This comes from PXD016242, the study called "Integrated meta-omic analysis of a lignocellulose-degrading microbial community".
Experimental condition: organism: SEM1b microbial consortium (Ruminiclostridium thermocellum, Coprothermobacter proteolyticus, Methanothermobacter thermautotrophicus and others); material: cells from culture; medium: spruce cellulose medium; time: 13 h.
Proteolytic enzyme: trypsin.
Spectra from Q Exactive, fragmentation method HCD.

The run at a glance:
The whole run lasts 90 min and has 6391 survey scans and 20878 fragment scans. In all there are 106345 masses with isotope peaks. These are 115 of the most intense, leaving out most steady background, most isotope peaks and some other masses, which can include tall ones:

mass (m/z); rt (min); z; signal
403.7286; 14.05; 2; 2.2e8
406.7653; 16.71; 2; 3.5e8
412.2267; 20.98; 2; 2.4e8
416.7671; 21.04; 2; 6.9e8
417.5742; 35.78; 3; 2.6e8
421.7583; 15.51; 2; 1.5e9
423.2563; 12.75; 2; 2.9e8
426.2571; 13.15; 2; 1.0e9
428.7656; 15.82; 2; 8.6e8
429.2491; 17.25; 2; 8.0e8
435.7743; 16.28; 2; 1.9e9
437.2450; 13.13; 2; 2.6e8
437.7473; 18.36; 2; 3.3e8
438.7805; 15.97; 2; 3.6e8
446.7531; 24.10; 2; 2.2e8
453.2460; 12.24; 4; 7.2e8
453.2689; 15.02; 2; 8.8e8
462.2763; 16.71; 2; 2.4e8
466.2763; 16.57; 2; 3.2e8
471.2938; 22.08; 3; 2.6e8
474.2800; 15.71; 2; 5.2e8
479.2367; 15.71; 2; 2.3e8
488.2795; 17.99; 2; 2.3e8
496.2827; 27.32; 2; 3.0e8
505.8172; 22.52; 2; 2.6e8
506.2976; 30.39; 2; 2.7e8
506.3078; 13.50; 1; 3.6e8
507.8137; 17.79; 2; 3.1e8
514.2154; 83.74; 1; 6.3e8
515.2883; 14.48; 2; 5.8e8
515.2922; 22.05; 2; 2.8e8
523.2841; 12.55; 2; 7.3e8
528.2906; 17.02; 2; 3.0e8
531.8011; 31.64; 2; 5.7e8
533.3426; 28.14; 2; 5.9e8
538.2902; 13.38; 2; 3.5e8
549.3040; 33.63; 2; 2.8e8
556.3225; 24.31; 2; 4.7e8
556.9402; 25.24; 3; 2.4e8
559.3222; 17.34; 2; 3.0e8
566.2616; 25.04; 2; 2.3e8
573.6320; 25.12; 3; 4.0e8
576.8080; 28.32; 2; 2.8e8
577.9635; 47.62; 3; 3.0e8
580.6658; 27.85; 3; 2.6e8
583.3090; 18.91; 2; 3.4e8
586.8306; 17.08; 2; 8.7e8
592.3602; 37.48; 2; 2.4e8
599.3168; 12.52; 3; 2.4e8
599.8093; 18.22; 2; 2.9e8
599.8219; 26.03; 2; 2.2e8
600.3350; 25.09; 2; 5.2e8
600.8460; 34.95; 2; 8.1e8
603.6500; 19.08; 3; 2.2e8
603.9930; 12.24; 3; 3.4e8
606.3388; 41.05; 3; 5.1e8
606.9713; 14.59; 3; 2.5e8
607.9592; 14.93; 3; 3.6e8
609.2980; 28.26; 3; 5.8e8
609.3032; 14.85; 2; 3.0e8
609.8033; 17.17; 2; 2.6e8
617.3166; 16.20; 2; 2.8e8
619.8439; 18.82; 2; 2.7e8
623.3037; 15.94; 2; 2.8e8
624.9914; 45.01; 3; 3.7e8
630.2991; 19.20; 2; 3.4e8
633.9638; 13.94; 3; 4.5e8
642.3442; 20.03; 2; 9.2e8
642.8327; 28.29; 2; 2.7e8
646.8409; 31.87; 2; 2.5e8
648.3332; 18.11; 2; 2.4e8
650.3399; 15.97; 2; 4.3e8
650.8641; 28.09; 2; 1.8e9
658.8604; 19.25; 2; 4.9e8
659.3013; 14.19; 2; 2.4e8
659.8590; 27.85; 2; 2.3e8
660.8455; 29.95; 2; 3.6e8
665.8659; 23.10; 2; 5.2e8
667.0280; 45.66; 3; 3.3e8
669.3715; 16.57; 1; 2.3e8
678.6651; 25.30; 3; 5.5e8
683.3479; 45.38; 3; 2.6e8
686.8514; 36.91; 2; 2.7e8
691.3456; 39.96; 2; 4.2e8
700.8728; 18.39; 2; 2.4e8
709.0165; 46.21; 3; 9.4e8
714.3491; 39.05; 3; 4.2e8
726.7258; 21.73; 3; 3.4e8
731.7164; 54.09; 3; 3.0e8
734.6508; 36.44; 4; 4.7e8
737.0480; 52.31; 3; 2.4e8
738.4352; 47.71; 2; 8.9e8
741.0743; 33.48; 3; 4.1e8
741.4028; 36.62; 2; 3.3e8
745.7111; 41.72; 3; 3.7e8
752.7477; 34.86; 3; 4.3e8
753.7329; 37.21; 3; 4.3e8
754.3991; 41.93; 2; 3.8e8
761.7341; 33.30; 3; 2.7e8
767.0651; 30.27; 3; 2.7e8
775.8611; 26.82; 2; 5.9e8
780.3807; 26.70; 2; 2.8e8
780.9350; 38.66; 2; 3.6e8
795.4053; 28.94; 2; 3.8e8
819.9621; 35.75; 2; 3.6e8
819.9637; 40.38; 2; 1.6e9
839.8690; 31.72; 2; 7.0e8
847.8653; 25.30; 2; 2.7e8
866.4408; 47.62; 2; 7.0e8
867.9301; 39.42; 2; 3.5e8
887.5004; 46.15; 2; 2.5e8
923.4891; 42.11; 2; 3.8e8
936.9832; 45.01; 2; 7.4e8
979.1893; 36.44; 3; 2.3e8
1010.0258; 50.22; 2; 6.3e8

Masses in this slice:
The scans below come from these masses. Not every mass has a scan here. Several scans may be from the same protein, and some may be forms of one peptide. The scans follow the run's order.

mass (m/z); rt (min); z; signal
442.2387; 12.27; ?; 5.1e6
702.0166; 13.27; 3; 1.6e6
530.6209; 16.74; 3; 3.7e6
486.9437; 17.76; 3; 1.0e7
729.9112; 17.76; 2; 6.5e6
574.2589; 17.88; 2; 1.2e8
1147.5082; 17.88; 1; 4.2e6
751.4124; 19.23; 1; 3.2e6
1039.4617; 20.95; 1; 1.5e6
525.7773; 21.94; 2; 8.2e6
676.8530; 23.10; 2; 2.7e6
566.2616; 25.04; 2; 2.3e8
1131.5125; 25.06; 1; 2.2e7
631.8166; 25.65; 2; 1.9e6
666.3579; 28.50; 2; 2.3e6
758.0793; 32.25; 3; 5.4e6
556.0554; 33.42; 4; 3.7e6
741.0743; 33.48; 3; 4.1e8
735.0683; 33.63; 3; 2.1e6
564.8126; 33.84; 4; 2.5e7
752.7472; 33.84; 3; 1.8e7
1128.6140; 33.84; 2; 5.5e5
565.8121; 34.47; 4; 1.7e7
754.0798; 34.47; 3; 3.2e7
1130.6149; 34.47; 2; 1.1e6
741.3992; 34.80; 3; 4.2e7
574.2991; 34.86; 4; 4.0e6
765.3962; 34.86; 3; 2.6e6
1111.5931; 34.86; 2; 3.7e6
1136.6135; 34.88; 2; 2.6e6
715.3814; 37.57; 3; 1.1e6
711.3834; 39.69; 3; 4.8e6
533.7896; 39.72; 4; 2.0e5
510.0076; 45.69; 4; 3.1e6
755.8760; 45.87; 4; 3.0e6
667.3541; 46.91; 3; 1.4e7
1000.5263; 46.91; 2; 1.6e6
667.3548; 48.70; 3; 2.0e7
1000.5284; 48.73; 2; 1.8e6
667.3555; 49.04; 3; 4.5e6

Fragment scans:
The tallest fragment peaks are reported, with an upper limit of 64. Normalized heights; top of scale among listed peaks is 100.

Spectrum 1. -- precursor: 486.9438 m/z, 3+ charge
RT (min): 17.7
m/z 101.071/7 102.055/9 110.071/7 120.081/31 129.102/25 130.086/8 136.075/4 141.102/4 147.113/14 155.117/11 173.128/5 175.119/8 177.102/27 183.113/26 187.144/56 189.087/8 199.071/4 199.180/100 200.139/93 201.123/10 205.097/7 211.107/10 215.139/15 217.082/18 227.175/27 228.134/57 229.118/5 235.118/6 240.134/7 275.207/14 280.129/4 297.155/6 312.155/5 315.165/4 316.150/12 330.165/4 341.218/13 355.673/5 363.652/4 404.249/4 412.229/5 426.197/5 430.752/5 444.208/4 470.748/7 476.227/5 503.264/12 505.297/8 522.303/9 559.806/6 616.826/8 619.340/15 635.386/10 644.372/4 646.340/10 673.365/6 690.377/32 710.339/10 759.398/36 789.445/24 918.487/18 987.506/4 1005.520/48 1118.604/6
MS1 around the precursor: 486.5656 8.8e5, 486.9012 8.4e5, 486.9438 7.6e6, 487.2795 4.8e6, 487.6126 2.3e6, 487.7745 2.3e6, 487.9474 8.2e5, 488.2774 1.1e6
Peak labels:
102.055	Imm-E
129.102	y1-H2O
130.086	y1-NH3
147.113	y1
199.180	a2
227.175	b2
275.207	y2
297.155	int(NLS-H2O)
312.155	int(LSE-H2O)
315.165	int(NLS)
316.150	int(SEV)
330.165	int(LSE)
341.218	b3
404.249	y3
444.208	int(NLSE)
503.264	y9++
505.297	y4
559.806	y10++
616.826	y11++
619.340	y5
673.365	y12++
690.377	y6
789.445	y7
918.487	y8
987.506	y9-H2O
1005.520	y9
1118.604	y10
Best hit: LLNLSEVANTEKK
Probability correct: 0.99

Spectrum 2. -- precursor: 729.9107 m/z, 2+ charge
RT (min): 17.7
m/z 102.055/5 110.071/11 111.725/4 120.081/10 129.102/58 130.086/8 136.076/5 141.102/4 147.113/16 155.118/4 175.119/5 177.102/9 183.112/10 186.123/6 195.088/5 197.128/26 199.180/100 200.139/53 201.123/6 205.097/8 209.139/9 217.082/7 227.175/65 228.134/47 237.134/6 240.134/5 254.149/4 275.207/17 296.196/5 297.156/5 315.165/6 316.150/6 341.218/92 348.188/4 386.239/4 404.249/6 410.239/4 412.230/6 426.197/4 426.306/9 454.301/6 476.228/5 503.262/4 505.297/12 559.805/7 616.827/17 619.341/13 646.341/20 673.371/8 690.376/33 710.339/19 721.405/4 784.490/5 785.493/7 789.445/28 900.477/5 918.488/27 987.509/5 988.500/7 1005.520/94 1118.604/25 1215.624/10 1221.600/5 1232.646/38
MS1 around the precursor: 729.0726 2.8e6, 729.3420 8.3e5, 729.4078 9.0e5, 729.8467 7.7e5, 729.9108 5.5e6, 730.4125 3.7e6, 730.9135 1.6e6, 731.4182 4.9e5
The same neutral mass as scan 1, in a different charge state and at about the same time. Recurring here: that scan's y7, y8, y9, y9++, y10, y10++, y11++ and y12++.
Peak labels:
102.055	Imm-E
129.102	y1-H2O
130.086	y1-NH3
147.113	y1
183.112	int(LS-H2O)
199.180	a2
200.139	int(LN-CO)
201.123	int(LS)
217.082	int(SE)
227.175	b2
228.134	int(LN)
275.207	y2
297.156	int(NLS-H2O)
315.165	int(NLS)
316.150	int(SEV)
341.218	b3
386.239	y3-H2O
404.249	y3
426.306	a4
454.301	b4
503.262	y9++
505.297	y4
559.805	y10++
616.827	y11++
619.341	y5
673.371	y12++
690.376	y6
789.445	y7
900.477	y8-H2O
918.488	y8
987.509	y9-H2O
988.500	y9-NH3
1005.520	y9
1118.604	y10
1215.624	y11-NH3
1232.646	y11
Best hit: LLNLSEVANTEKK
Probability correct: 0.99

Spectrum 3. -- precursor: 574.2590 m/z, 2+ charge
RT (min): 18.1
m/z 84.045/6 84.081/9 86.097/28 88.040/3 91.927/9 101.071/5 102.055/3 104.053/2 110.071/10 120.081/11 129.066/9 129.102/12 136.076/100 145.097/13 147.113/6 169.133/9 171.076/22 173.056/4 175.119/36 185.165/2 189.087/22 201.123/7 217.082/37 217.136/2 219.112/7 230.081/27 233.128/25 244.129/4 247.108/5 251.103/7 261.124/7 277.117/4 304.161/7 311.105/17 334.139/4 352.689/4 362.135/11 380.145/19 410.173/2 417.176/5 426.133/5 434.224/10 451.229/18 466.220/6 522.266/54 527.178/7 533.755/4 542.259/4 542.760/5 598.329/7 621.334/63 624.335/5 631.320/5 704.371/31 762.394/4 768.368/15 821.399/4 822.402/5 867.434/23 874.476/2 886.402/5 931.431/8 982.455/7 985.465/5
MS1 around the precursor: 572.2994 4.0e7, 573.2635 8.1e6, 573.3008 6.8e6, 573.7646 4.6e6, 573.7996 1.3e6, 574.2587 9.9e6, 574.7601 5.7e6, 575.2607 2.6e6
Peak labels:
84.045	Imm-E-H2O
88.040	Imm-D
102.055	Imm-E
104.053	Imm-M
120.081	Imm-F
136.076	Imm-Y
175.119	y1
189.087	a2
217.082	b2
219.112	int(AF)
277.117	int(FE)
304.161	y2
311.105	int(YM(ox))
362.135	b3-H2O
380.145	b3
410.173	int(YM(ox)V)
426.133	int(DYM(ox))
434.224	y7-CH4SO++
451.229	y3
466.220	y7++
522.266	y4
527.178	b4
542.259	parent-CH4SO++
542.760	parent-CH4SO++ M+1
621.334	y5
704.371	y6-CH4SO
768.368	y6
867.434	y7-CH4SO
931.431	y7
982.455	y8-CH4SO
Best hit: TDYM(ox)VAFER
Probability correct: 0.99

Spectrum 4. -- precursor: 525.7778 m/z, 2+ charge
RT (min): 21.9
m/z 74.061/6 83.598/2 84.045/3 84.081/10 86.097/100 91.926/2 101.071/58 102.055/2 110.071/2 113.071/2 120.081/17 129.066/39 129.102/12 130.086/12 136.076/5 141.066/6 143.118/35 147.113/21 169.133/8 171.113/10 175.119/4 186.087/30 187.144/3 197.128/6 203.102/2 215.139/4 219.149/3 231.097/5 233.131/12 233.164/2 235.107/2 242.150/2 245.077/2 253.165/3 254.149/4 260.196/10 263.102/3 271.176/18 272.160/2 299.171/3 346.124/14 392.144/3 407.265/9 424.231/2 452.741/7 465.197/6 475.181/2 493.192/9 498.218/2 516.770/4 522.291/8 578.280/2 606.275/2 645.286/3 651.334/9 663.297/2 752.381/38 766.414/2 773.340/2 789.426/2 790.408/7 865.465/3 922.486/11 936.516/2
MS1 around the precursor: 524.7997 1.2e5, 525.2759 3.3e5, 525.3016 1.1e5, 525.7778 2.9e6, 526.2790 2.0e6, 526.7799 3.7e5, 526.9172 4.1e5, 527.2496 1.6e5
Peak labels:
74.061	Imm-T
84.045	Imm-E-H2O
84.081	Imm-K-NH3
86.097	Imm-L/I
101.071	a2
102.055	Imm-E
120.081	Imm-F
129.066	b2
129.102	y1-H2O
130.086	y1-NH3
143.118	int(GL-CO)
147.113	y1
171.113	int(GL)
186.087	b3
187.144	int(LT-CO)
197.128	int(LT-H2O)
203.102	int(TE-CO)
215.139	int(LT)
231.097	int(TE)
235.107	int(DF-CO)
242.150	int(AGL)
245.077	int(ED)
254.149	int(GLT-H2O)
260.196	y2
263.102	int(DF)
271.176	a4
272.160	int(GLT)
299.171	b4
346.124	int(TED)
392.144	int(EDF)
407.265	y3
424.231	y7-H2O++
452.741	y8-H2O++
493.192	int(TEDF)
516.770	parent-H2O++
522.291	y4
651.334	y5
752.381	y6
773.340	b8-H2O
865.465	y7
922.486	y8
Best hit: GAGLTEDFIK
Probability correct: 0.99

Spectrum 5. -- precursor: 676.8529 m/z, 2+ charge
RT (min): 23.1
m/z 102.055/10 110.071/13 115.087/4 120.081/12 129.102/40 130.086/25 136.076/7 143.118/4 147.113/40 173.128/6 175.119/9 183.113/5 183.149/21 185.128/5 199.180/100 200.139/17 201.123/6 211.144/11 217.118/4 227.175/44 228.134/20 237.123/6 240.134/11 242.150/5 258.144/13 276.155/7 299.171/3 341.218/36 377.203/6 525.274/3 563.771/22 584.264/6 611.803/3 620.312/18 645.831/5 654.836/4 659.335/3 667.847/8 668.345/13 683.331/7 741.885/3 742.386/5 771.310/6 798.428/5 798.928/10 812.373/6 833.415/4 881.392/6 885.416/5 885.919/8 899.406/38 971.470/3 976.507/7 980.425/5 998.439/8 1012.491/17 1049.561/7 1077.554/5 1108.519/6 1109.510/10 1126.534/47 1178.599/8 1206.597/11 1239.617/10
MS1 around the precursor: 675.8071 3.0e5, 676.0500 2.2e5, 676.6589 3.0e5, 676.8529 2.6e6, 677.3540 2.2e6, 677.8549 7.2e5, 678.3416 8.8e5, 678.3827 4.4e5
Peak labels: none
Best hit: not identified

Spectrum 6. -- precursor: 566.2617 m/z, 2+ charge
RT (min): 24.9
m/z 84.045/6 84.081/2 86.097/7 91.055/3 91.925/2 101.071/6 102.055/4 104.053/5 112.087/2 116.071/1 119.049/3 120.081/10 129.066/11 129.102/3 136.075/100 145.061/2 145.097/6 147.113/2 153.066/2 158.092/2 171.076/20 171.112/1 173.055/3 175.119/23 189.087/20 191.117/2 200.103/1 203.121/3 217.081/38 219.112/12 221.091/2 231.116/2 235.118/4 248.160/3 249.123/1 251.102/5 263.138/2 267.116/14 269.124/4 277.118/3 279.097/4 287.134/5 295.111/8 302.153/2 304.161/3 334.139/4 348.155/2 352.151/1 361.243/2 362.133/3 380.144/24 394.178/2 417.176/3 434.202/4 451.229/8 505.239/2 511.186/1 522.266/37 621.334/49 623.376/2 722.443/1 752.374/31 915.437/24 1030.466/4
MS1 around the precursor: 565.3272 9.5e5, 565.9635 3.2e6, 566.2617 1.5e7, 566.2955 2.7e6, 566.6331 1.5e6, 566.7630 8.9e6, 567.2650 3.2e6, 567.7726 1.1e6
Compared with scan 3, the neutral mass is about 15.99 Da lighter. Shared peaks include that scan's b2, b3, y1, y2, y3, y4 and y5. Moved by the same mass: scan 3's b4 to 511.186, y6 to 752.374, y7 to 915.437.
Peak labels:
84.045	Imm-E-H2O
102.055	Imm-E
104.053	Imm-M
112.087	Imm-R-NH3
120.081	Imm-F
136.075	Imm-Y
158.092	y1-NH3
171.112	int(VA)
175.119	y1
189.087	a2
191.117	int(AF-CO)
203.121	int(MV-CO)
217.081	b2
219.112	int(AF)
231.116	int(MV)
249.123	int(FE-CO)
251.102	int(DY-CO)
267.116	int(YM-CO)
277.118	int(FE)
279.097	int(DY)
287.134	y2-NH3
295.111	int(YM)
302.153	int(MVA)
304.161	y2
348.155	int(AFE)
352.151	a3
362.133	b3-H2O
380.144	b3
394.178	int(YMV)
434.202	y3-NH3
451.229	y3
505.239	y4-NH3
511.186	b4
522.266	y4
621.334	y5
752.374	y6
915.437	y7
1030.466	y8
Best hit: TDYMVAFER
Probability correct: 0.99

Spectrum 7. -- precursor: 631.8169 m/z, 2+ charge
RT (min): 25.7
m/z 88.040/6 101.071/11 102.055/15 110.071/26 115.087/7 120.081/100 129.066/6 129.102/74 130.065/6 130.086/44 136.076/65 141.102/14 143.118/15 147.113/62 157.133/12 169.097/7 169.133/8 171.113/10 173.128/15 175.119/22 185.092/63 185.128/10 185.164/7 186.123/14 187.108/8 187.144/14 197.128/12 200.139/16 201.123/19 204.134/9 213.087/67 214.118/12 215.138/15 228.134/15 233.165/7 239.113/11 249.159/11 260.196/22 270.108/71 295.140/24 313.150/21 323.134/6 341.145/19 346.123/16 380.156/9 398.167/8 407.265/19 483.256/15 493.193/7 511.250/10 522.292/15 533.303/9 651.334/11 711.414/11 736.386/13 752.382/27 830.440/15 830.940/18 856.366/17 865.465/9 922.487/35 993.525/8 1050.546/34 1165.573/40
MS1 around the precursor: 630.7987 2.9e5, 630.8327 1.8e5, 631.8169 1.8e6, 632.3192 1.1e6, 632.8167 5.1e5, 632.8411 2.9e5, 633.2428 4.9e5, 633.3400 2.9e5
Relative to scan 4, this peptide measures about 212.08 Da heavier. The peaks in common include scan 4's y1, y2, y3, y4, y5, y6, y7 and y8. Moved by the same mass: that scan's b2 to 341.145 (b4 here), b3 to 398.167 (b5 here), b4 to 511.250 (b6 here).
Peak labels:
88.040	Imm-D
101.071	int(GA-CO)
102.055	Imm-E
120.081	Imm-F
129.066	int(GA)
129.102	y1-H2O
130.086	y1-NH3
143.118	int(GL-CO)
147.113	y1
171.113	int(GL)
185.092	a2
187.144	int(LT-CO)
197.128	int(LT-H2O)
213.087	b2
215.138	int(LT)
260.196	y2
270.108	b3
313.150	a4
323.134	b4-H2O
341.145	b4
346.123	int(TED)
380.156	b5-H2O
398.167	b5
407.265	y3
483.256	a6
493.193	int(TEDF)
511.250	b6
522.292	y4
651.334	y5
752.382	y6
856.366	b9
865.465	y7
922.487	y8
993.525	y9
1050.546	y10
1165.573	y11
Best hit: PDGAGLTEDFIK
Probability correct: 0.99

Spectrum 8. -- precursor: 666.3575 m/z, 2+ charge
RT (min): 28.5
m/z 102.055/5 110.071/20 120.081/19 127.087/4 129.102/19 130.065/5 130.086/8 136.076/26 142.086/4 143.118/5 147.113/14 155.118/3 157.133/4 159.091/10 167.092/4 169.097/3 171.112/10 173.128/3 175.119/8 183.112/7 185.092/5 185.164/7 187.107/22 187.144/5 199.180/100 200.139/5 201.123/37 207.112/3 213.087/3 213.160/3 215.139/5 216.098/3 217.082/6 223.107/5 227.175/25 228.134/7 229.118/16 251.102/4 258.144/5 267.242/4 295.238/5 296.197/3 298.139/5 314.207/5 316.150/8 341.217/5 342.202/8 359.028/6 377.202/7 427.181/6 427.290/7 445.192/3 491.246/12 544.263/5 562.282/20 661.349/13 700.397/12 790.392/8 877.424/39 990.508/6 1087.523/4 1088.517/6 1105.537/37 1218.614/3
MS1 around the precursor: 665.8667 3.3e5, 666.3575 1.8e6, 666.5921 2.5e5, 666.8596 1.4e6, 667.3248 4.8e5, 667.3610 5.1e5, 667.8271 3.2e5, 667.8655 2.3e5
Against scan 2, this peptide measures about 127.11 Da lighter. The peaks in common include that scan's b2 and y1. Moved by the same mass: that scan's y11 to 1105.537 (y10 here).
Peak labels:
102.055	Imm-E
129.102	y1-H2O
130.086	y1-NH3
143.118	int(VA-CO)
147.113	y1
171.112	int(VA)
173.128	int(LS-CO)
183.112	int(LS-H2O)
199.180	a2
201.123	int(LS)
216.098	int(NT)
217.082	int(SE)
227.175	b2
229.118	int(LN(deam))
258.144	y2-H2O
298.139	int(N(deam)LS-H2O)
314.207	a3
316.150	int(N(deam)LS)
342.202	b3
377.202	y3
445.192	int(N(deam)LSE)
491.246	y4
562.282	y5
661.349	y6
790.392	y7
877.424	y8
990.508	y9
1087.523	y10-H2O
1088.517	y10-NH3
1105.537	y10
1218.614	y11
Best hit: LLN(deam)LSEVANTEK
Probability correct: 0.99

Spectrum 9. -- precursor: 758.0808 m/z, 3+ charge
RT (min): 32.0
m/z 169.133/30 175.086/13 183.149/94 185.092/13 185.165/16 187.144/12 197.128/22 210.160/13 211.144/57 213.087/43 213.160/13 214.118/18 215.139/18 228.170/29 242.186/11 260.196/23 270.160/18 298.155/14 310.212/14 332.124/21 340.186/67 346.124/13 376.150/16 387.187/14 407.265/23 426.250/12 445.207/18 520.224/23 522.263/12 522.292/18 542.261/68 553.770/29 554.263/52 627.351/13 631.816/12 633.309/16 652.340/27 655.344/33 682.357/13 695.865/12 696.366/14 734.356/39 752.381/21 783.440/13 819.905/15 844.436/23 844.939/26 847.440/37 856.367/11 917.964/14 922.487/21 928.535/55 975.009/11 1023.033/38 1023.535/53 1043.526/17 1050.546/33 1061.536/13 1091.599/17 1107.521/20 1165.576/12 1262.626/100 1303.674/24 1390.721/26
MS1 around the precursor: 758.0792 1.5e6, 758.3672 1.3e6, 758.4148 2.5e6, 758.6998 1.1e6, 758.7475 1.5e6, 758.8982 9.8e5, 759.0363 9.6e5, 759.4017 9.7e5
Against scan 7, the neutral mass is about 1009.60 Da heavier. The peaks in common include scan 7's y2, y3, y4, y6, y8, y10 and y11.
Peak labels:
210.160	b2-H2O
211.144	b2-NH3
228.170	b2
242.186	y2-H2O
260.196	y2
310.212	int(VPL)
340.186	int(PLE)
346.124	int(TED)
407.265	y3
445.207	int(LEW(ox))
522.292	y4
542.261	int(PLEW(ox))
631.816	y12++
655.344	int(PLEW(ox)I)
682.357	y18+++
695.865	y13++
696.366	y13++ M+1
752.381	y6
783.440	int(PLEW(ox)IK)
844.436	y15-H2O++
844.939	y15-H2O++ M+1
917.964	y16++
922.487	y8
1023.033	y18++
1023.535	y18++ M+1
1050.546	y10
1165.576	y11
1262.626	y12
1390.721	y13
Best hit: KVPLEW(ox)IKPDGAGLTEDFIK
Probability correct: 0.70
Competing matches: another sequence or form (confidence 0.30)

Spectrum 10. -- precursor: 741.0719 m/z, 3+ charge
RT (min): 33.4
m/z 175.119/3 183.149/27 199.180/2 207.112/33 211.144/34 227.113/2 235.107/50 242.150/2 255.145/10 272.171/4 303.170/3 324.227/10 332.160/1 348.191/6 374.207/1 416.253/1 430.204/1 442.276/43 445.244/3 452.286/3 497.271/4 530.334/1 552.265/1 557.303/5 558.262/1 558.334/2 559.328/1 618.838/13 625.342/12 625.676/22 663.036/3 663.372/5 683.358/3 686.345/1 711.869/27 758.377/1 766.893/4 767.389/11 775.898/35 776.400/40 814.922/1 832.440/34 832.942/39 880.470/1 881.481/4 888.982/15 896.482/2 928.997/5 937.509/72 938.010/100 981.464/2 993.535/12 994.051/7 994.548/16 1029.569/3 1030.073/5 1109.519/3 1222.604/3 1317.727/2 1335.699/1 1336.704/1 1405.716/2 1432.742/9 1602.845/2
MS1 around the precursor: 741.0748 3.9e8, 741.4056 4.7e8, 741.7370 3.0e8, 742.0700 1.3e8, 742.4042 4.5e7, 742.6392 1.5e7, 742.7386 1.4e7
Peak labels:
175.119	y1
183.149	int(LP-CO)
207.112	a2
211.144	int(LP)
235.107	b2
242.150	int(IQ)
255.145	y2-NH3
272.171	y2
324.227	int(LPL)
348.191	b3
430.204	int(GESR)
442.276	y4
445.244	b4
452.286	int(PLIQ)
497.271	y9++
552.265	int(PPIED)
557.303	y5
618.838	y11++
625.342	y17+++
625.676	y17+++ M+1
663.036	y18+++
663.372	y18+++ M+1
683.358	y12++
686.345	y6
711.869	y13++
766.893	y14-H2O++
767.389	y14-NH3++
775.898	y14++
776.400	y14++ M+1
832.440	y15++
832.942	y15++ M+1
880.470	y16-NH3++
888.982	y16++
896.482	y8
928.997	y17-NH3++
937.509	y17++
938.010	y17++ M+1
993.535	y9
994.051	y18++
994.548	y18++ M+1
1029.569	y19++
1030.073	y19++ M+1
1405.716	y13-NH3
Best hit: YALPLIQGESRPPIEDGLPR
Probability correct: 0.99

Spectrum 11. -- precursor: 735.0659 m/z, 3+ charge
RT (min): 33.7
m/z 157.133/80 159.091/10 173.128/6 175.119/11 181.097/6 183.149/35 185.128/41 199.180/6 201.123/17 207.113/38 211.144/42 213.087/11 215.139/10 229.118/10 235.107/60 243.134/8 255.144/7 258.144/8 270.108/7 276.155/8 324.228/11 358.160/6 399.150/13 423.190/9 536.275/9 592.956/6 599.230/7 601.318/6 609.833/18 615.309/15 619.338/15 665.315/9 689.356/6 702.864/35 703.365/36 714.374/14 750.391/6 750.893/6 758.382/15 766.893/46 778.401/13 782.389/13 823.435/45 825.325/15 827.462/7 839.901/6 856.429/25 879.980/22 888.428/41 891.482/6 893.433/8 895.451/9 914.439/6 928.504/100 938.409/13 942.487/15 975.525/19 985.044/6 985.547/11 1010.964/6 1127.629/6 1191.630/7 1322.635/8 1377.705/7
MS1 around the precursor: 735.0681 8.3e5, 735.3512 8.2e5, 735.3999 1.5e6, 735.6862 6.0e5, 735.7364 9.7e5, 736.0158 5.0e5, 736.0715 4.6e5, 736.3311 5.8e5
Peak labels:
157.133	int(AL-CO)
175.119	y1
183.149	int(LP-CO)
185.128	int(AL)
207.113	a2
211.144	int(LP)
215.139	int(IE-CO)
235.107	b2
243.134	int(IE)
255.144	y2-NH3
324.228	int(LPL)
601.318	y11-NH3++
609.833	y11++
619.338	y17+++
702.864	y13++
703.365	y13++ M+1
758.382	y14-NH3++
766.893	y14++
823.435	y15++
879.980	y16++
928.504	y17++
975.525	y9
985.044	y18++
985.547	y18++ M+1
Best hit: YALPLIQGESRPPIED(-h2o)GLPR
Probability correct: 0.20
Competing matches: YALPLIQGESRPPIE(-h2o)DGLPR (confidence 0.15); another sequence or form (confidence 0.65)
Same sequence; the site is what is uncertain.

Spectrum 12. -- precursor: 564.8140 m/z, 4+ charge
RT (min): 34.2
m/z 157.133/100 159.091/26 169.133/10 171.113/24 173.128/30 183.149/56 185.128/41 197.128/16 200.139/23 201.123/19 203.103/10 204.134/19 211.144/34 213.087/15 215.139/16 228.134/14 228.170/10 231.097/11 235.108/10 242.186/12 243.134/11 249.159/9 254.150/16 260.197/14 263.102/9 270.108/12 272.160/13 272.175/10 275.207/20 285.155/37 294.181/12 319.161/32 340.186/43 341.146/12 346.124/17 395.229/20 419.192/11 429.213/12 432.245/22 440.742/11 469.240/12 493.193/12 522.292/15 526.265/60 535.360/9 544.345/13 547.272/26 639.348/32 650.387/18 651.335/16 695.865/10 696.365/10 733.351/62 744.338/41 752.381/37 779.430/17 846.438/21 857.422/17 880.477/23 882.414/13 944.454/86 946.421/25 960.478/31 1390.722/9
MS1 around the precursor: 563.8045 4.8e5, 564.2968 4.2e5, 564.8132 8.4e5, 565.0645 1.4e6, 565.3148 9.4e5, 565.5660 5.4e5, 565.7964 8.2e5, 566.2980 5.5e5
Against scan 7, this peptide measures about 993.61 Da heavier. Recurring here: scan 7's y2, y4, y5 and y6.
Peak labels:
159.091	Imm-W
204.134	y3++
211.144	b2-NH3
228.170	b2
242.186	y2-H2O
260.197	y2
522.292	y4
651.335	y5
695.865	y13++
696.365	y13++ M+1
752.381	y6
1390.722	y13
Best hit: KVPLEWIKPDGAGLTEDFIK
Probability correct: 0.90

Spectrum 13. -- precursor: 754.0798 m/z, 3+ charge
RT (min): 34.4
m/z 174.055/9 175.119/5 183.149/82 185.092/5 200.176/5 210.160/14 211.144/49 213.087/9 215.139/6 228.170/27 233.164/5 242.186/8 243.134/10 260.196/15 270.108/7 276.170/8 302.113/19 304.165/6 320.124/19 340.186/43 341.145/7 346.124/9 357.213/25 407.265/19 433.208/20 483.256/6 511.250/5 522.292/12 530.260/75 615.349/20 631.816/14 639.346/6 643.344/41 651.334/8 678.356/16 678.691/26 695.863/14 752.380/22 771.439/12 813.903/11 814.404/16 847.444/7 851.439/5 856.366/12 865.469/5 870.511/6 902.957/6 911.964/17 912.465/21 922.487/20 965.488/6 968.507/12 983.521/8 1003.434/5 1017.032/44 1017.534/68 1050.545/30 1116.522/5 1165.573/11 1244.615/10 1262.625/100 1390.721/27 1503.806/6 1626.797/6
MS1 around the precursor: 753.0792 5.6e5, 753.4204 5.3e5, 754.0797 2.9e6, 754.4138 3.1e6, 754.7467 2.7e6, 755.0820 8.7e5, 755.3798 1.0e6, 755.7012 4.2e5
Compared with scan 12, the neutral mass is about 3.99 Da heavier. Recurring here: scan 12's b2, y2, y4, y5, y6, y13 and y13++.
Peak labels:
185.092	int(PD-CO)
200.176	a2
210.160	b2-H2O
211.144	b2-NH3
213.087	int(PD)
215.139	int(LT)
228.170	b2
242.186	y2-H2O
243.134	int(LE)
260.196	y2
270.108	int(PDG)
276.170	int(W(kyn)I-CO)
302.113	int(EW(kyn)-H2O)
304.165	int(W(kyn)I)
320.124	int(EW(kyn))
340.186	int(PLE)
341.145	int(PDGA)
346.124	int(TED)
407.265	y3
433.208	int(LEW(kyn))
511.250	int(PDGAGL)
522.292	y4
530.260	int(PLEW(kyn))
631.816	y12++
643.344	int(PLEW(kyn)I)
651.334	y5
678.356	y18+++
678.691	y18+++ M+1
695.863	y13++
752.380	y6
771.439	int(PLEW(kyn)IK)
847.444	y15++
865.469	y7
870.511	b7
902.957	y16-H2O++
911.964	y16++
912.465	y16++ M+1
922.487	y8
968.507	y17++
1017.032	y18++
1017.534	y18++ M+1
1050.545	y10
1165.573	y11
1244.615	y12-H2O
1262.625	y12
1390.721	y13
1503.806	y14
Best hit: KVPLEW(kyn)IKPDGAGLTEDFIK
Probability correct: 0.90

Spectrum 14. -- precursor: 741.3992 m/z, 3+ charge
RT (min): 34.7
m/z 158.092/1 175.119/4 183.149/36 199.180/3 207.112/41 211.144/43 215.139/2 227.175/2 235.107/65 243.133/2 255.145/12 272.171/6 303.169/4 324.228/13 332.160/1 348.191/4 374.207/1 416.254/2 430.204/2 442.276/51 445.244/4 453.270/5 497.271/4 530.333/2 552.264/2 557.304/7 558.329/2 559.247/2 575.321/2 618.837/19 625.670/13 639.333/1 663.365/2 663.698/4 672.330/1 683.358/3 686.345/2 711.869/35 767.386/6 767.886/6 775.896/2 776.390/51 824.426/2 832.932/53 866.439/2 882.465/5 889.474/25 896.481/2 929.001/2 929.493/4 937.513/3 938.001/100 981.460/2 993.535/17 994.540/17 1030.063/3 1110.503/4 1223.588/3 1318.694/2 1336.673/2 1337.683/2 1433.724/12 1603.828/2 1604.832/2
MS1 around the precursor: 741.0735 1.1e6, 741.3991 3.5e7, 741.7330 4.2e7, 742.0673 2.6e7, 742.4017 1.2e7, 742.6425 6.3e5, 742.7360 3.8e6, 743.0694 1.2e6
Compared with scan 10, this peptide measures about 0.98 Da heavier. Shared peaks include scan 10's y5, y6, y8, y9, y9++, y11++, y12++ and y13++. Shifted by that mass, divided by the ion's charge: that scan's y14++ to 776.390, y15++ to 832.932, y16++ to 889.474, y17++ to 938.001, y17+++ to 625.670.
Peak labels:
158.092	y1-NH3
175.119	y1
183.149	int(LP-CO)
199.180	int(LI-CO)
207.112	a2
211.144	int(LP)
215.139	int(IQ(deam)-CO)
227.175	int(LI)
235.107	b2
243.133	int(IQ(deam))
255.145	y2-NH3
272.171	y2
324.228	int(LPL)
348.191	b3
430.204	int(GESR)
442.276	y4
445.244	b4
453.270	int(PLIQ(deam))
497.271	y9++
530.333	a5
552.264	int(PPIED)
557.304	y5
558.329	b5
575.321	y10++
618.837	y11++
625.670	y17+++
639.333	int(PLIQ(deam)GE)
663.365	y18+++
663.698	y18+++ M+1
683.358	y12++
686.345	y6
711.869	y13++
767.386	y14-H2O++
767.886	y14-H2O++ M+1
776.390	y14++
832.932	y15++
889.474	y16++
896.481	y8
929.001	y17-H2O++
929.493	y17-NH3++
938.001	y17++
993.535	y9
994.540	y18++
1030.063	y19++
Best hit: YALPLIQ(deam)GESRPPIEDGLPR
Probability correct: 0.99

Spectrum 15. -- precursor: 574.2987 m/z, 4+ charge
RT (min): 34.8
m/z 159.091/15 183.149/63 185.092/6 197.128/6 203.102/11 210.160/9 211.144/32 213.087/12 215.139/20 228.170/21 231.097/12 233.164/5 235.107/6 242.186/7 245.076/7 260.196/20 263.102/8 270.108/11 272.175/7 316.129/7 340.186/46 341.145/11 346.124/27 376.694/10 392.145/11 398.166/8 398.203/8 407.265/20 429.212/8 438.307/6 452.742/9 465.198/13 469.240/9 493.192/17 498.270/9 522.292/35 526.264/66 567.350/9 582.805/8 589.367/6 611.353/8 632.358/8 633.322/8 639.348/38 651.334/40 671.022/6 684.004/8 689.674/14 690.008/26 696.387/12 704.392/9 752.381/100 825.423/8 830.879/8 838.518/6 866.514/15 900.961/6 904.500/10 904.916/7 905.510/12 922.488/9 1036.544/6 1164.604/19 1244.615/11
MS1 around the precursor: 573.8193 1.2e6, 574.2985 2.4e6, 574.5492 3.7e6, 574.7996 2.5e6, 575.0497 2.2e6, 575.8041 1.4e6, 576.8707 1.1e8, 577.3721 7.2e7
Against scan 12, this peptide measures about 37.94 Da heavier. Shared peaks include that scan's b2, y2, y4, y5 and y6.
Peak labels:
159.091	Imm-W
210.160	b2-H2O
211.144	b2-NH3
228.170	b2
242.186	y2-H2O
260.196	y2
340.186	int(PLE)
346.124	int(TED)
376.694	y6++
392.145	int(EDF)
407.265	y3
429.212	int(LEW)
438.307	b4
452.742	y8-H2O++
493.192	int(TEDF)
522.292	y4
526.264	int(PLEW)
567.350	b5
633.322	y5-H2O
639.348	int(PLEWI)
651.334	y5
689.674	y18+++
690.008	y18+++ M+1
752.381	y6
838.518	a7
866.514	b7
922.488	y8
Best hit: KVPLEWIKPDGAGLTEDFIK with a calcium ion in place of two protons (+37.947 Da); the site is not settled
Probability correct: 0.90

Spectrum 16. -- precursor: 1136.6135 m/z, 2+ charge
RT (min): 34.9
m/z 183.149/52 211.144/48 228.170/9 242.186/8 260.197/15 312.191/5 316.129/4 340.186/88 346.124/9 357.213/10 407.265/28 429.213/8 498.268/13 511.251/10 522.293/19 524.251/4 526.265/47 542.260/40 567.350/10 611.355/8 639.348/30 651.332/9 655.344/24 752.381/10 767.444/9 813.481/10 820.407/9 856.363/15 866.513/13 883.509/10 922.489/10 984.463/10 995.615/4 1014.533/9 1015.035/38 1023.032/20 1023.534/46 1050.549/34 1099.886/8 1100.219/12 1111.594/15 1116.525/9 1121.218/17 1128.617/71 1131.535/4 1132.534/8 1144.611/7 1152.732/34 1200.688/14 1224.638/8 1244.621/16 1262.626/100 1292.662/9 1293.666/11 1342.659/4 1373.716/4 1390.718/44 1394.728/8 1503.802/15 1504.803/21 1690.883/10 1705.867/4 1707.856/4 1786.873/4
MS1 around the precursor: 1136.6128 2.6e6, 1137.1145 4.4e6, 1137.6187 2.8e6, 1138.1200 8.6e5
Compared with scan 12, this peptide measures about 15.99 Da heavier. Recurring here: that scan's b2, y2, y4, y5, y6 and y13.
Peak labels:
211.144	b2-NH3
228.170	b2
242.186	y2-H2O
260.197	y2
340.186	int(PLE)
346.124	int(TED)
407.265	y3
511.251	int(PDGAGL)
522.293	y4
542.260	int(PLEW(ox))
567.350	b5
651.332	y5
655.344	int(PLEW(ox)I)
752.381	y6
922.489	y8
1023.032	y18++
1023.534	y18++ M+1
1050.549	y10
1244.621	y12-H2O
1262.626	y12
1390.718	y13
1503.802	y14
1504.803	y14 M+1
1705.867	y15
Best hit: KVPLEW(ox)IKPDGAGLTEDFIK
Probability correct: 0.75
Competing matches: another sequence or form (confidence 0.25)

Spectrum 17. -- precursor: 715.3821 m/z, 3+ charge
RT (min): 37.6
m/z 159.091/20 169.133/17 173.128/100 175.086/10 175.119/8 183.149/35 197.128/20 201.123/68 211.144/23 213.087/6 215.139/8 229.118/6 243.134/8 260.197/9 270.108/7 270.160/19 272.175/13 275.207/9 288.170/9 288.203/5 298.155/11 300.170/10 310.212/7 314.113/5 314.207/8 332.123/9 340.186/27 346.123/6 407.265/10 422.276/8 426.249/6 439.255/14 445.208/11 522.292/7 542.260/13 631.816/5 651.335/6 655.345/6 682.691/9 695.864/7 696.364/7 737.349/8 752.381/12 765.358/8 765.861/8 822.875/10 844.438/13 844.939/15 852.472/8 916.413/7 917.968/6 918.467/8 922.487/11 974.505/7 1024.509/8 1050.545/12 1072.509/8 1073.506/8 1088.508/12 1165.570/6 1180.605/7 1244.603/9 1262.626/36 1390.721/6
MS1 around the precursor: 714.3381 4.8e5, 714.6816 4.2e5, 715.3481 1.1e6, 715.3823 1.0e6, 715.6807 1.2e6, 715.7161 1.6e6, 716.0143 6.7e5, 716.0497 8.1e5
Compared with scan 12, the neutral mass is about 112.10 Da lighter. Recurring here: scan 12's y2, y4, y5, y6, y13 and y13++.
Peak labels:
159.091	Imm-W
169.133	a2
197.128	b2
260.197	y2
270.108	int(PDG)
310.212	b3
340.186	int(PLE)
346.123	int(TED)
407.265	y3
439.255	b4
445.208	int(LEW(ox))
522.292	y4
542.260	int(PLEW(ox))
631.816	y12++
651.335	y5
655.345	int(PLEW(ox)I)
695.864	y13++
696.364	y13++ M+1
752.381	y6
844.438	y15-H2O++
844.939	y15-H2O++ M+1
917.968	y16++
918.467	y16++ M+1
922.487	y8
974.505	y17++
1050.545	y10
1165.570	y11
1244.603	y12-H2O
1262.626	y12
1390.721	y13
Best hit: VPLEW(ox)IKPDGAGLTEDFIK
Probability correct: 0.75
Competing matches: another sequence or form (confidence 0.25)

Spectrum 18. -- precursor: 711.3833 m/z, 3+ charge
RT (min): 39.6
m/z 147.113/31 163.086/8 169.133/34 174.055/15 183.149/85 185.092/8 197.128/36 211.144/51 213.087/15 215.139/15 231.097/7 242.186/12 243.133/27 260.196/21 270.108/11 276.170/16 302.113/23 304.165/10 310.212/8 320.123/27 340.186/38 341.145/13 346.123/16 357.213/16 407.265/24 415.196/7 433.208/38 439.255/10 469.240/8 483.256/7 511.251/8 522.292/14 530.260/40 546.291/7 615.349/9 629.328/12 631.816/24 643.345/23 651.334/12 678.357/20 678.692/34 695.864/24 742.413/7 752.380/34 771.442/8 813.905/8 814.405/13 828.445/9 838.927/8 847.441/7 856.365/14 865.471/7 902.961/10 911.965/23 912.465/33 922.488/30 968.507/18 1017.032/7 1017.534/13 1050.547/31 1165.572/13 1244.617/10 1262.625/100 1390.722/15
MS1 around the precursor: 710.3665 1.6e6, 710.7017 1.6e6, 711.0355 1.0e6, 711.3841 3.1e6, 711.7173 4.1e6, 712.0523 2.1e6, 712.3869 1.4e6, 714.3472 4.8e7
Against scan 13, the neutral mass is about 128.09 Da lighter. The peaks in common include that scan's y12++, y13, y13++, y15++, y16++, y17++, y18++ and y18+++. Moved by the same mass: scan 13's b7 to 742.413 (b6 here).
Peak labels:
147.113	y1
169.133	a2
183.149	int(PL-CO)
185.092	int(PD-CO)
197.128	b2
211.144	int(PL)
213.087	int(PD)
215.139	int(LT)
231.097	int(TE)
242.186	y2-H2O
243.133	int(LE)
260.196	y2
270.108	int(PDG)
276.170	int(W(kyn)I-CO)
302.113	int(EW(kyn)-H2O)
304.165	int(W(kyn)I)
310.212	b3
320.123	int(EW(kyn))
340.186	int(PLE)
341.145	int(PDGA)
346.123	int(TED)
407.265	y3
415.196	int(LEW(kyn)-H2O)
433.208	int(LEW(kyn))
439.255	b4
511.251	int(PDGAGL)
522.292	y4
530.260	int(PLEW(kyn))
546.291	int(LEW(kyn)I)
629.328	b5
631.816	y12++
643.345	int(PLEW(kyn)I)
651.334	y5
678.357	y18+++
678.692	y18+++ M+1
695.864	y13++
742.413	b6
752.380	y6
771.442	int(PLEW(kyn)IK)
838.927	y15-NH3++
847.441	y15++
865.471	y7
902.961	y16-H2O++
911.965	y16++
912.465	y16++ M+1
922.488	y8
968.507	y17++
1017.032	y18++
1017.534	y18++ M+1
1050.547	y10
1165.572	y11
1244.617	y12-H2O
1262.625	y12
1390.722	y13
Best hit: VPLEW(kyn)IKPDGAGLTEDFIK
Probability correct: 0.90

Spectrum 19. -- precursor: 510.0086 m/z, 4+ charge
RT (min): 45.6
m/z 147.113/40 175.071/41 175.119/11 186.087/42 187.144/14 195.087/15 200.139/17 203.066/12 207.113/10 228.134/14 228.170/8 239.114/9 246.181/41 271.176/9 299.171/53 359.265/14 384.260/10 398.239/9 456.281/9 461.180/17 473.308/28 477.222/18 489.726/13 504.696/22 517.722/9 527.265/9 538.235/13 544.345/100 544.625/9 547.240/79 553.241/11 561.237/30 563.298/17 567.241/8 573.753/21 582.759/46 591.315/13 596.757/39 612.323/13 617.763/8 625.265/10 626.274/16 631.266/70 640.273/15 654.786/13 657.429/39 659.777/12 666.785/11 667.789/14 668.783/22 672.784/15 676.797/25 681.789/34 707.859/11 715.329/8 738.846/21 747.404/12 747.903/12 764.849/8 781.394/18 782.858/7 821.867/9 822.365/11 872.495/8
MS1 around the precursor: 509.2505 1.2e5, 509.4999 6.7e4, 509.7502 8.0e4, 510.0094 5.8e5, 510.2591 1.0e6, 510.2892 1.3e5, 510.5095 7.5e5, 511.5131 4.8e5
Peak labels: none
Best hit: unidentified

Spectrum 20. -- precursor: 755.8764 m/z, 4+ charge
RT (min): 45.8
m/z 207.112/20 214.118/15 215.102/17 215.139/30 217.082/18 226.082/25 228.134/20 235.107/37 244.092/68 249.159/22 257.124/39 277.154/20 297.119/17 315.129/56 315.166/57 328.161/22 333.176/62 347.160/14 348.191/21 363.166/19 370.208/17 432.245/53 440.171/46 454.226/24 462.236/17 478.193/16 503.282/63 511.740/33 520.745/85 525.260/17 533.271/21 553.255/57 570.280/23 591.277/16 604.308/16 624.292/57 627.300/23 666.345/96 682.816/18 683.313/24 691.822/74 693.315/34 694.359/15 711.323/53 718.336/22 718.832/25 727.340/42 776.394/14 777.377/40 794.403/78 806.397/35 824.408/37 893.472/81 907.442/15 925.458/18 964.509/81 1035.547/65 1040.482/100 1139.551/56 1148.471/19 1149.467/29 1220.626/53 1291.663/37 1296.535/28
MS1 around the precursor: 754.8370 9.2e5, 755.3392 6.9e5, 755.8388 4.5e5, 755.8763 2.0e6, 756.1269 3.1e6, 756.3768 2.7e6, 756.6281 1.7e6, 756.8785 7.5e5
Peak labels:
207.112	int(AY-CO)
214.118	int(VN)
215.102	int(DV)
215.139	int(LT)
217.082	int(TD)
226.082	int(NE-H2O)
228.134	int(VQ)
235.107	int(AY)
244.092	int(NE)
249.159	int(YL-CO)
257.124	int(AGQ)
277.154	int(YL)
297.119	int(NEA-H2O)
315.129	int(NEA)
315.166	y3-H2O
328.161	int(AGQA)
333.176	y3
347.160	b7-H2O++
348.191	int(AYL)
363.166	int(QYA)
370.208	int(LAGQ)
432.245	y4
454.226	b9-H2O++
462.236	int(AVQY)
478.193	int(NEAY)
503.282	y5
511.740	b10-H2O++
520.745	b10++
525.260	a5
553.255	b5
570.280	b11++
624.292	b6
627.300	b12++
666.345	y6
682.816	b13-H2O++
683.313	b13-NH3++
691.822	b13++
693.315	b7-H2O
694.359	y14-NH3++
711.323	b7
718.336	b14-H2O++
718.832	b14-NH3++
727.340	b14++
776.394	y7-H2O
777.377	y7-NH3
794.403	y7
806.397	b8-H2O
824.408	b8
893.472	y8
907.442	b9-H2O
925.458	b9
964.509	y9
1035.547	y10
1040.482	b10
1139.551	b11
1220.626	y12
1291.663	y13
Best hit: C(pam)AAHVASLTDVNEAYLAGQAAVQYAVEGK
Probability correct: 0.70
Competing matches: another sequence or form (confidence 0.30)

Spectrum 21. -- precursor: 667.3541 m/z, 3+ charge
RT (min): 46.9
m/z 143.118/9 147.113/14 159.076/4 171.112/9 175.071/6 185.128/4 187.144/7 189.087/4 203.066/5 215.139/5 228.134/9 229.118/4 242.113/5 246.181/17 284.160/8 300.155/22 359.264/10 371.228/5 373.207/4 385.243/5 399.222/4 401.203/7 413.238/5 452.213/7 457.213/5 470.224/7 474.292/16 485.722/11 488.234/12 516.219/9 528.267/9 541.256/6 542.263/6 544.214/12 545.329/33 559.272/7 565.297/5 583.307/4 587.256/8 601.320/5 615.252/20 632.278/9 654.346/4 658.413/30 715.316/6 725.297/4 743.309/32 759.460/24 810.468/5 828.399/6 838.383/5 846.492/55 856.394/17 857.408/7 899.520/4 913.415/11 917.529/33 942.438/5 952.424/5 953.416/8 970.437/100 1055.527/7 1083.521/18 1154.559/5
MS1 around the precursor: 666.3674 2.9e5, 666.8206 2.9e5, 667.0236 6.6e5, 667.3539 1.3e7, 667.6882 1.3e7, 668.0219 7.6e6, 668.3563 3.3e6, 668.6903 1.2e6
Peak labels:
143.118	int(LG-CO)
147.113	y1
159.076	int(AS)
171.112	int(LG)
175.071	a2
185.128	int(LA)
187.144	int(TL-CO)
189.087	int(ST)
203.066	b2
215.139	int(TL)
228.134	int(LGG)
229.118	int(N(deam)I)
246.181	y2
300.155	int(LAN(deam))
359.264	y3
371.228	y7-H2O++
373.207	int(LAST)
399.222	int(AN(deam)IV)
401.203	int(TLAN(deam))
413.238	int(LAN(deam)I)
457.213	b9++
474.292	y4
485.722	b10++
516.219	a5
542.263	b11++
544.214	b5
545.329	y5
587.256	a6
615.252	b6
658.413	y6
715.316	a7
725.297	b7-H2O
743.309	b7
759.460	y7
828.399	a8
838.383	b8-H2O
846.492	y8
856.394	b8
899.520	y9-H2O
913.415	b9
917.529	y9
942.438	a10
952.424	b10-H2O
953.416	b10-NH3
970.437	b10
1055.527	a11
1083.521	b11
1154.559	b12
Best hit: DSFGHAQLGGLASTLAN(deam)IVK
Probability correct: 0.99

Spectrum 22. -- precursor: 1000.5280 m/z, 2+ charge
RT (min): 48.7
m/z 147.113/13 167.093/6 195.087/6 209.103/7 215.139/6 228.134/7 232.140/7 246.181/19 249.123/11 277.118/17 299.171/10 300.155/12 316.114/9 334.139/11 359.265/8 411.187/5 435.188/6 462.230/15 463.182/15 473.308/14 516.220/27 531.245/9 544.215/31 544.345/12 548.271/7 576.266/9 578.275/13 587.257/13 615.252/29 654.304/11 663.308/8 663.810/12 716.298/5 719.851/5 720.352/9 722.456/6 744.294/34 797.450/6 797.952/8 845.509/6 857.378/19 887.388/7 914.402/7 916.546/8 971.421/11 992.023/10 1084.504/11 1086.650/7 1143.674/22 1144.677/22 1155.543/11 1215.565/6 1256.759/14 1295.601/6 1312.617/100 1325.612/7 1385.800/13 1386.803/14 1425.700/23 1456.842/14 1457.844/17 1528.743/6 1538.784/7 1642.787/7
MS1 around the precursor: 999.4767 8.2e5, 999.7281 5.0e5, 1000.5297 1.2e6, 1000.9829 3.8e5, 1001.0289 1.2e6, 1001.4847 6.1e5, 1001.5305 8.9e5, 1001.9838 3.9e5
Same neutral mass as scan 21, at another charge, but 2 min later. A modification may sit on another residue here, which would move the fragments between the two sites. Recurring here: that scan's b5, b6, y1, y2 and y3.
Peak labels:
147.113	y1
167.093	int(GH-CO)
195.087	int(GH)
209.103	int(HA)
215.139	int(TL)
228.134	int(NI)
246.181	y2
299.171	int(LAN)
300.155	int(Q(deam)LG)
359.265	y3
473.308	y4
516.220	a5
544.215	b5
544.345	y5
578.275	b12++
587.257	a6
615.252	b6
663.308	b14-H2O++
663.810	b14-H2O++ M+1
716.298	a7
719.851	b15-H2O++
720.352	b15-H2O++ M+1
744.294	b7
797.450	y16++
797.952	y16++ M+1
845.509	y8
857.378	b8
914.402	b9
916.546	y9
971.421	b10
1084.504	b11
1086.650	y11
1143.674	y12
1144.677	y12 M+1
1155.543	b12
1256.759	y13
1325.612	b14-H2O
1385.800	y14
1386.803	y14 M+1
1456.842	y15
1457.844	y15 M+1
Best hit: DSFGHAQ(deam)LGGLASTLANIVK
Probability correct: 0.99

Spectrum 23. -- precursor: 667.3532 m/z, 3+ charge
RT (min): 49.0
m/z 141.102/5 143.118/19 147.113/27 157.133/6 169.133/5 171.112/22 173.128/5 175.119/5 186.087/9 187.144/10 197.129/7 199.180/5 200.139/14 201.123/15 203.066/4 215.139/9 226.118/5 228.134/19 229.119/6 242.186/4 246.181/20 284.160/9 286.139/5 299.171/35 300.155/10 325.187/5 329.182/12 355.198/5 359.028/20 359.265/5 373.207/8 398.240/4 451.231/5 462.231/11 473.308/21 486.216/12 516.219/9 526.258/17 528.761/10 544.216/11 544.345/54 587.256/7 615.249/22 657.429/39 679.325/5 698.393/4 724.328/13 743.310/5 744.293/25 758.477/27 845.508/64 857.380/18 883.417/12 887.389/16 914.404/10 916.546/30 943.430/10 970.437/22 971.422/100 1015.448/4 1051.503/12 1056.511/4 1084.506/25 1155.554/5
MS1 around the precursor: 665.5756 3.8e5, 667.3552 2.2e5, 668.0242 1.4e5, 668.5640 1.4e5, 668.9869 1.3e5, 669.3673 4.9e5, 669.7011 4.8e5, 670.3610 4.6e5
Same precursor as scan 21, but 2 min later. A modification may sit on another residue here, which would move the fragments between the two sites. Recurring here: scan 21's b2, b5, b6, y1, y2 and y3.
Peak labels:
143.118	int(LG-CO)
147.113	y1
171.112	int(LG)
186.087	int(AN)
187.144	int(TL-CO)
197.129	int(TL-H2O)
200.139	int(NI-CO)
203.066	b2
215.139	int(TL)
228.134	int(NI)
246.181	y2
299.171	int(LAN)
300.155	int(Q(deam)LG)
329.182	int(GLAS)
359.265	y3
373.207	int(LAST)
398.240	int(ANIV)
451.231	int(HAQ(deam)L)
473.308	y4
486.216	b10++
516.219	a5
544.216	b5
544.345	y5
587.256	a6
615.249	b6
657.429	y6
744.293	b7
758.477	y7
845.508	y8
857.380	b8
914.404	b9
916.546	y9
943.430	a10
971.422	b10
1056.511	a11
1084.506	b11
Best hit: DSFGHAQ(deam)LGGLASTLANIVK
Probability correct: 0.98

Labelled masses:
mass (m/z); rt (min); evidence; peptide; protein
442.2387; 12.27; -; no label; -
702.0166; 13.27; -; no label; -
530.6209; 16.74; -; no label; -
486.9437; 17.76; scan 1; LLNLSEVANTEKK; pfp
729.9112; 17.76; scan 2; LLNLSEVANTEKK; pfp
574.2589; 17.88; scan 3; TDYM(ox)VAFER; pfp
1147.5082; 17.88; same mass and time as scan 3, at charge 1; TDYM(ox)VAFER; pfp
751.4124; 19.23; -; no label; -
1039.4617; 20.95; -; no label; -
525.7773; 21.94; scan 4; GAGLTEDFIK; pfp
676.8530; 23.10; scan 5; no label; -
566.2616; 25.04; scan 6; TDYMVAFER; pfp
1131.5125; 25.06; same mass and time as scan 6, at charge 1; TDYMVAFER; pfp
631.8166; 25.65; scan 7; PDGAGLTEDFIK; pfp
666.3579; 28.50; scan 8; LLN(deam)LSEVANTEK; pfp
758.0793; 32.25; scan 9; KVPLEW(ox)IKPDGAGLTEDFIK (uncertain); pfp, if the peptide is right
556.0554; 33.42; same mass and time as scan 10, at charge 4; YALPLIQGESRPPIEDGLPR; pfp
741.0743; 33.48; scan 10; YALPLIQGESRPPIEDGLPR; pfp
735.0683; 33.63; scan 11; YALPLIQGESRPPIED(-h2o)GLPR (only a guess); pfp, if the peptide is right
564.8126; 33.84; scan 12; KVPLEWIKPDGAGLTEDFIK; pfp
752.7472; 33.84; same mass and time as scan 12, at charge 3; KVPLEWIKPDGAGLTEDFIK; pfp
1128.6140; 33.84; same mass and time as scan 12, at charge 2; KVPLEWIKPDGAGLTEDFIK; pfp
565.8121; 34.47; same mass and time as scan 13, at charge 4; KVPLEW(kyn)IKPDGAGLTEDFIK; pfp
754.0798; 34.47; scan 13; KVPLEW(kyn)IKPDGAGLTEDFIK; pfp
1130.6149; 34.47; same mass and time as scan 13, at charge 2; KVPLEW(kyn)IKPDGAGLTEDFIK; pfp
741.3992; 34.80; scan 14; YALPLIQ(deam)GESRPPIEDGLPR; pfp
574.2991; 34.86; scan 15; KVPLEWIKPDGAGLTEDFIK, carrying a calcium ion in place of two protons (+37.947 Da) at an undetermined site; pfp
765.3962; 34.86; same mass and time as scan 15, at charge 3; KVPLEWIKPDGAGLTEDFIK plus a calcium ion in place of two protons (+37.947 Da), site not determined; pfp
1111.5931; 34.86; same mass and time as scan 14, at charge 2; YALPLIQ(deam)GESRPPIEDGLPR; pfp
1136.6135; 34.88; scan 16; KVPLEW(ox)IKPDGAGLTEDFIK (uncertain); pfp, if the peptide is right
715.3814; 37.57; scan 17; VPLEW(ox)IKPDGAGLTEDFIK (uncertain); pfp, if the peptide is right
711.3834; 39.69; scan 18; VPLEW(kyn)IKPDGAGLTEDFIK; pfp
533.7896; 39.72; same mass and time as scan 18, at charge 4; VPLEW(kyn)IKPDGAGLTEDFIK; pfp
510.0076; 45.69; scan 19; no label; -
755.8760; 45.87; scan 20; C(pam)AAHVASLTDVNEAYLAGQAAVQYAVEGK (uncertain); pfp, if the peptide is right
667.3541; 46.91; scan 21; DSFGHAQLGGLASTLAN(deam)IVK; pfp
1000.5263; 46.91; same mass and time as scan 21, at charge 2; DSFGHAQLGGLASTLAN(deam)IVK; pfp
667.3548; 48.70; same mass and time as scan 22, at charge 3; DSFGHAQ(deam)LGGLASTLANIVK; pfp
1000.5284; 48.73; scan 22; DSFGHAQ(deam)LGGLASTLANIVK; pfp
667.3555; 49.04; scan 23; DSFGHAQ(deam)LGGLASTLANIVK; pfp

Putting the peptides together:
- Scans 1, 2, 3, 4, 6, 7, 8, 10, 12, 13, 14, 15, 18, 21, 22 and 23: 9 peptides of Pyrophosphate--fructose 6-phosphate 1-phosphotransferase (pfp, A3DCA6, Acetivibrio thermocellus). These scans cover residues 267-286, 333-341 and 353-404 of its 415 residues. Scans 9, 11, 16, 17 and 20 may belong here too.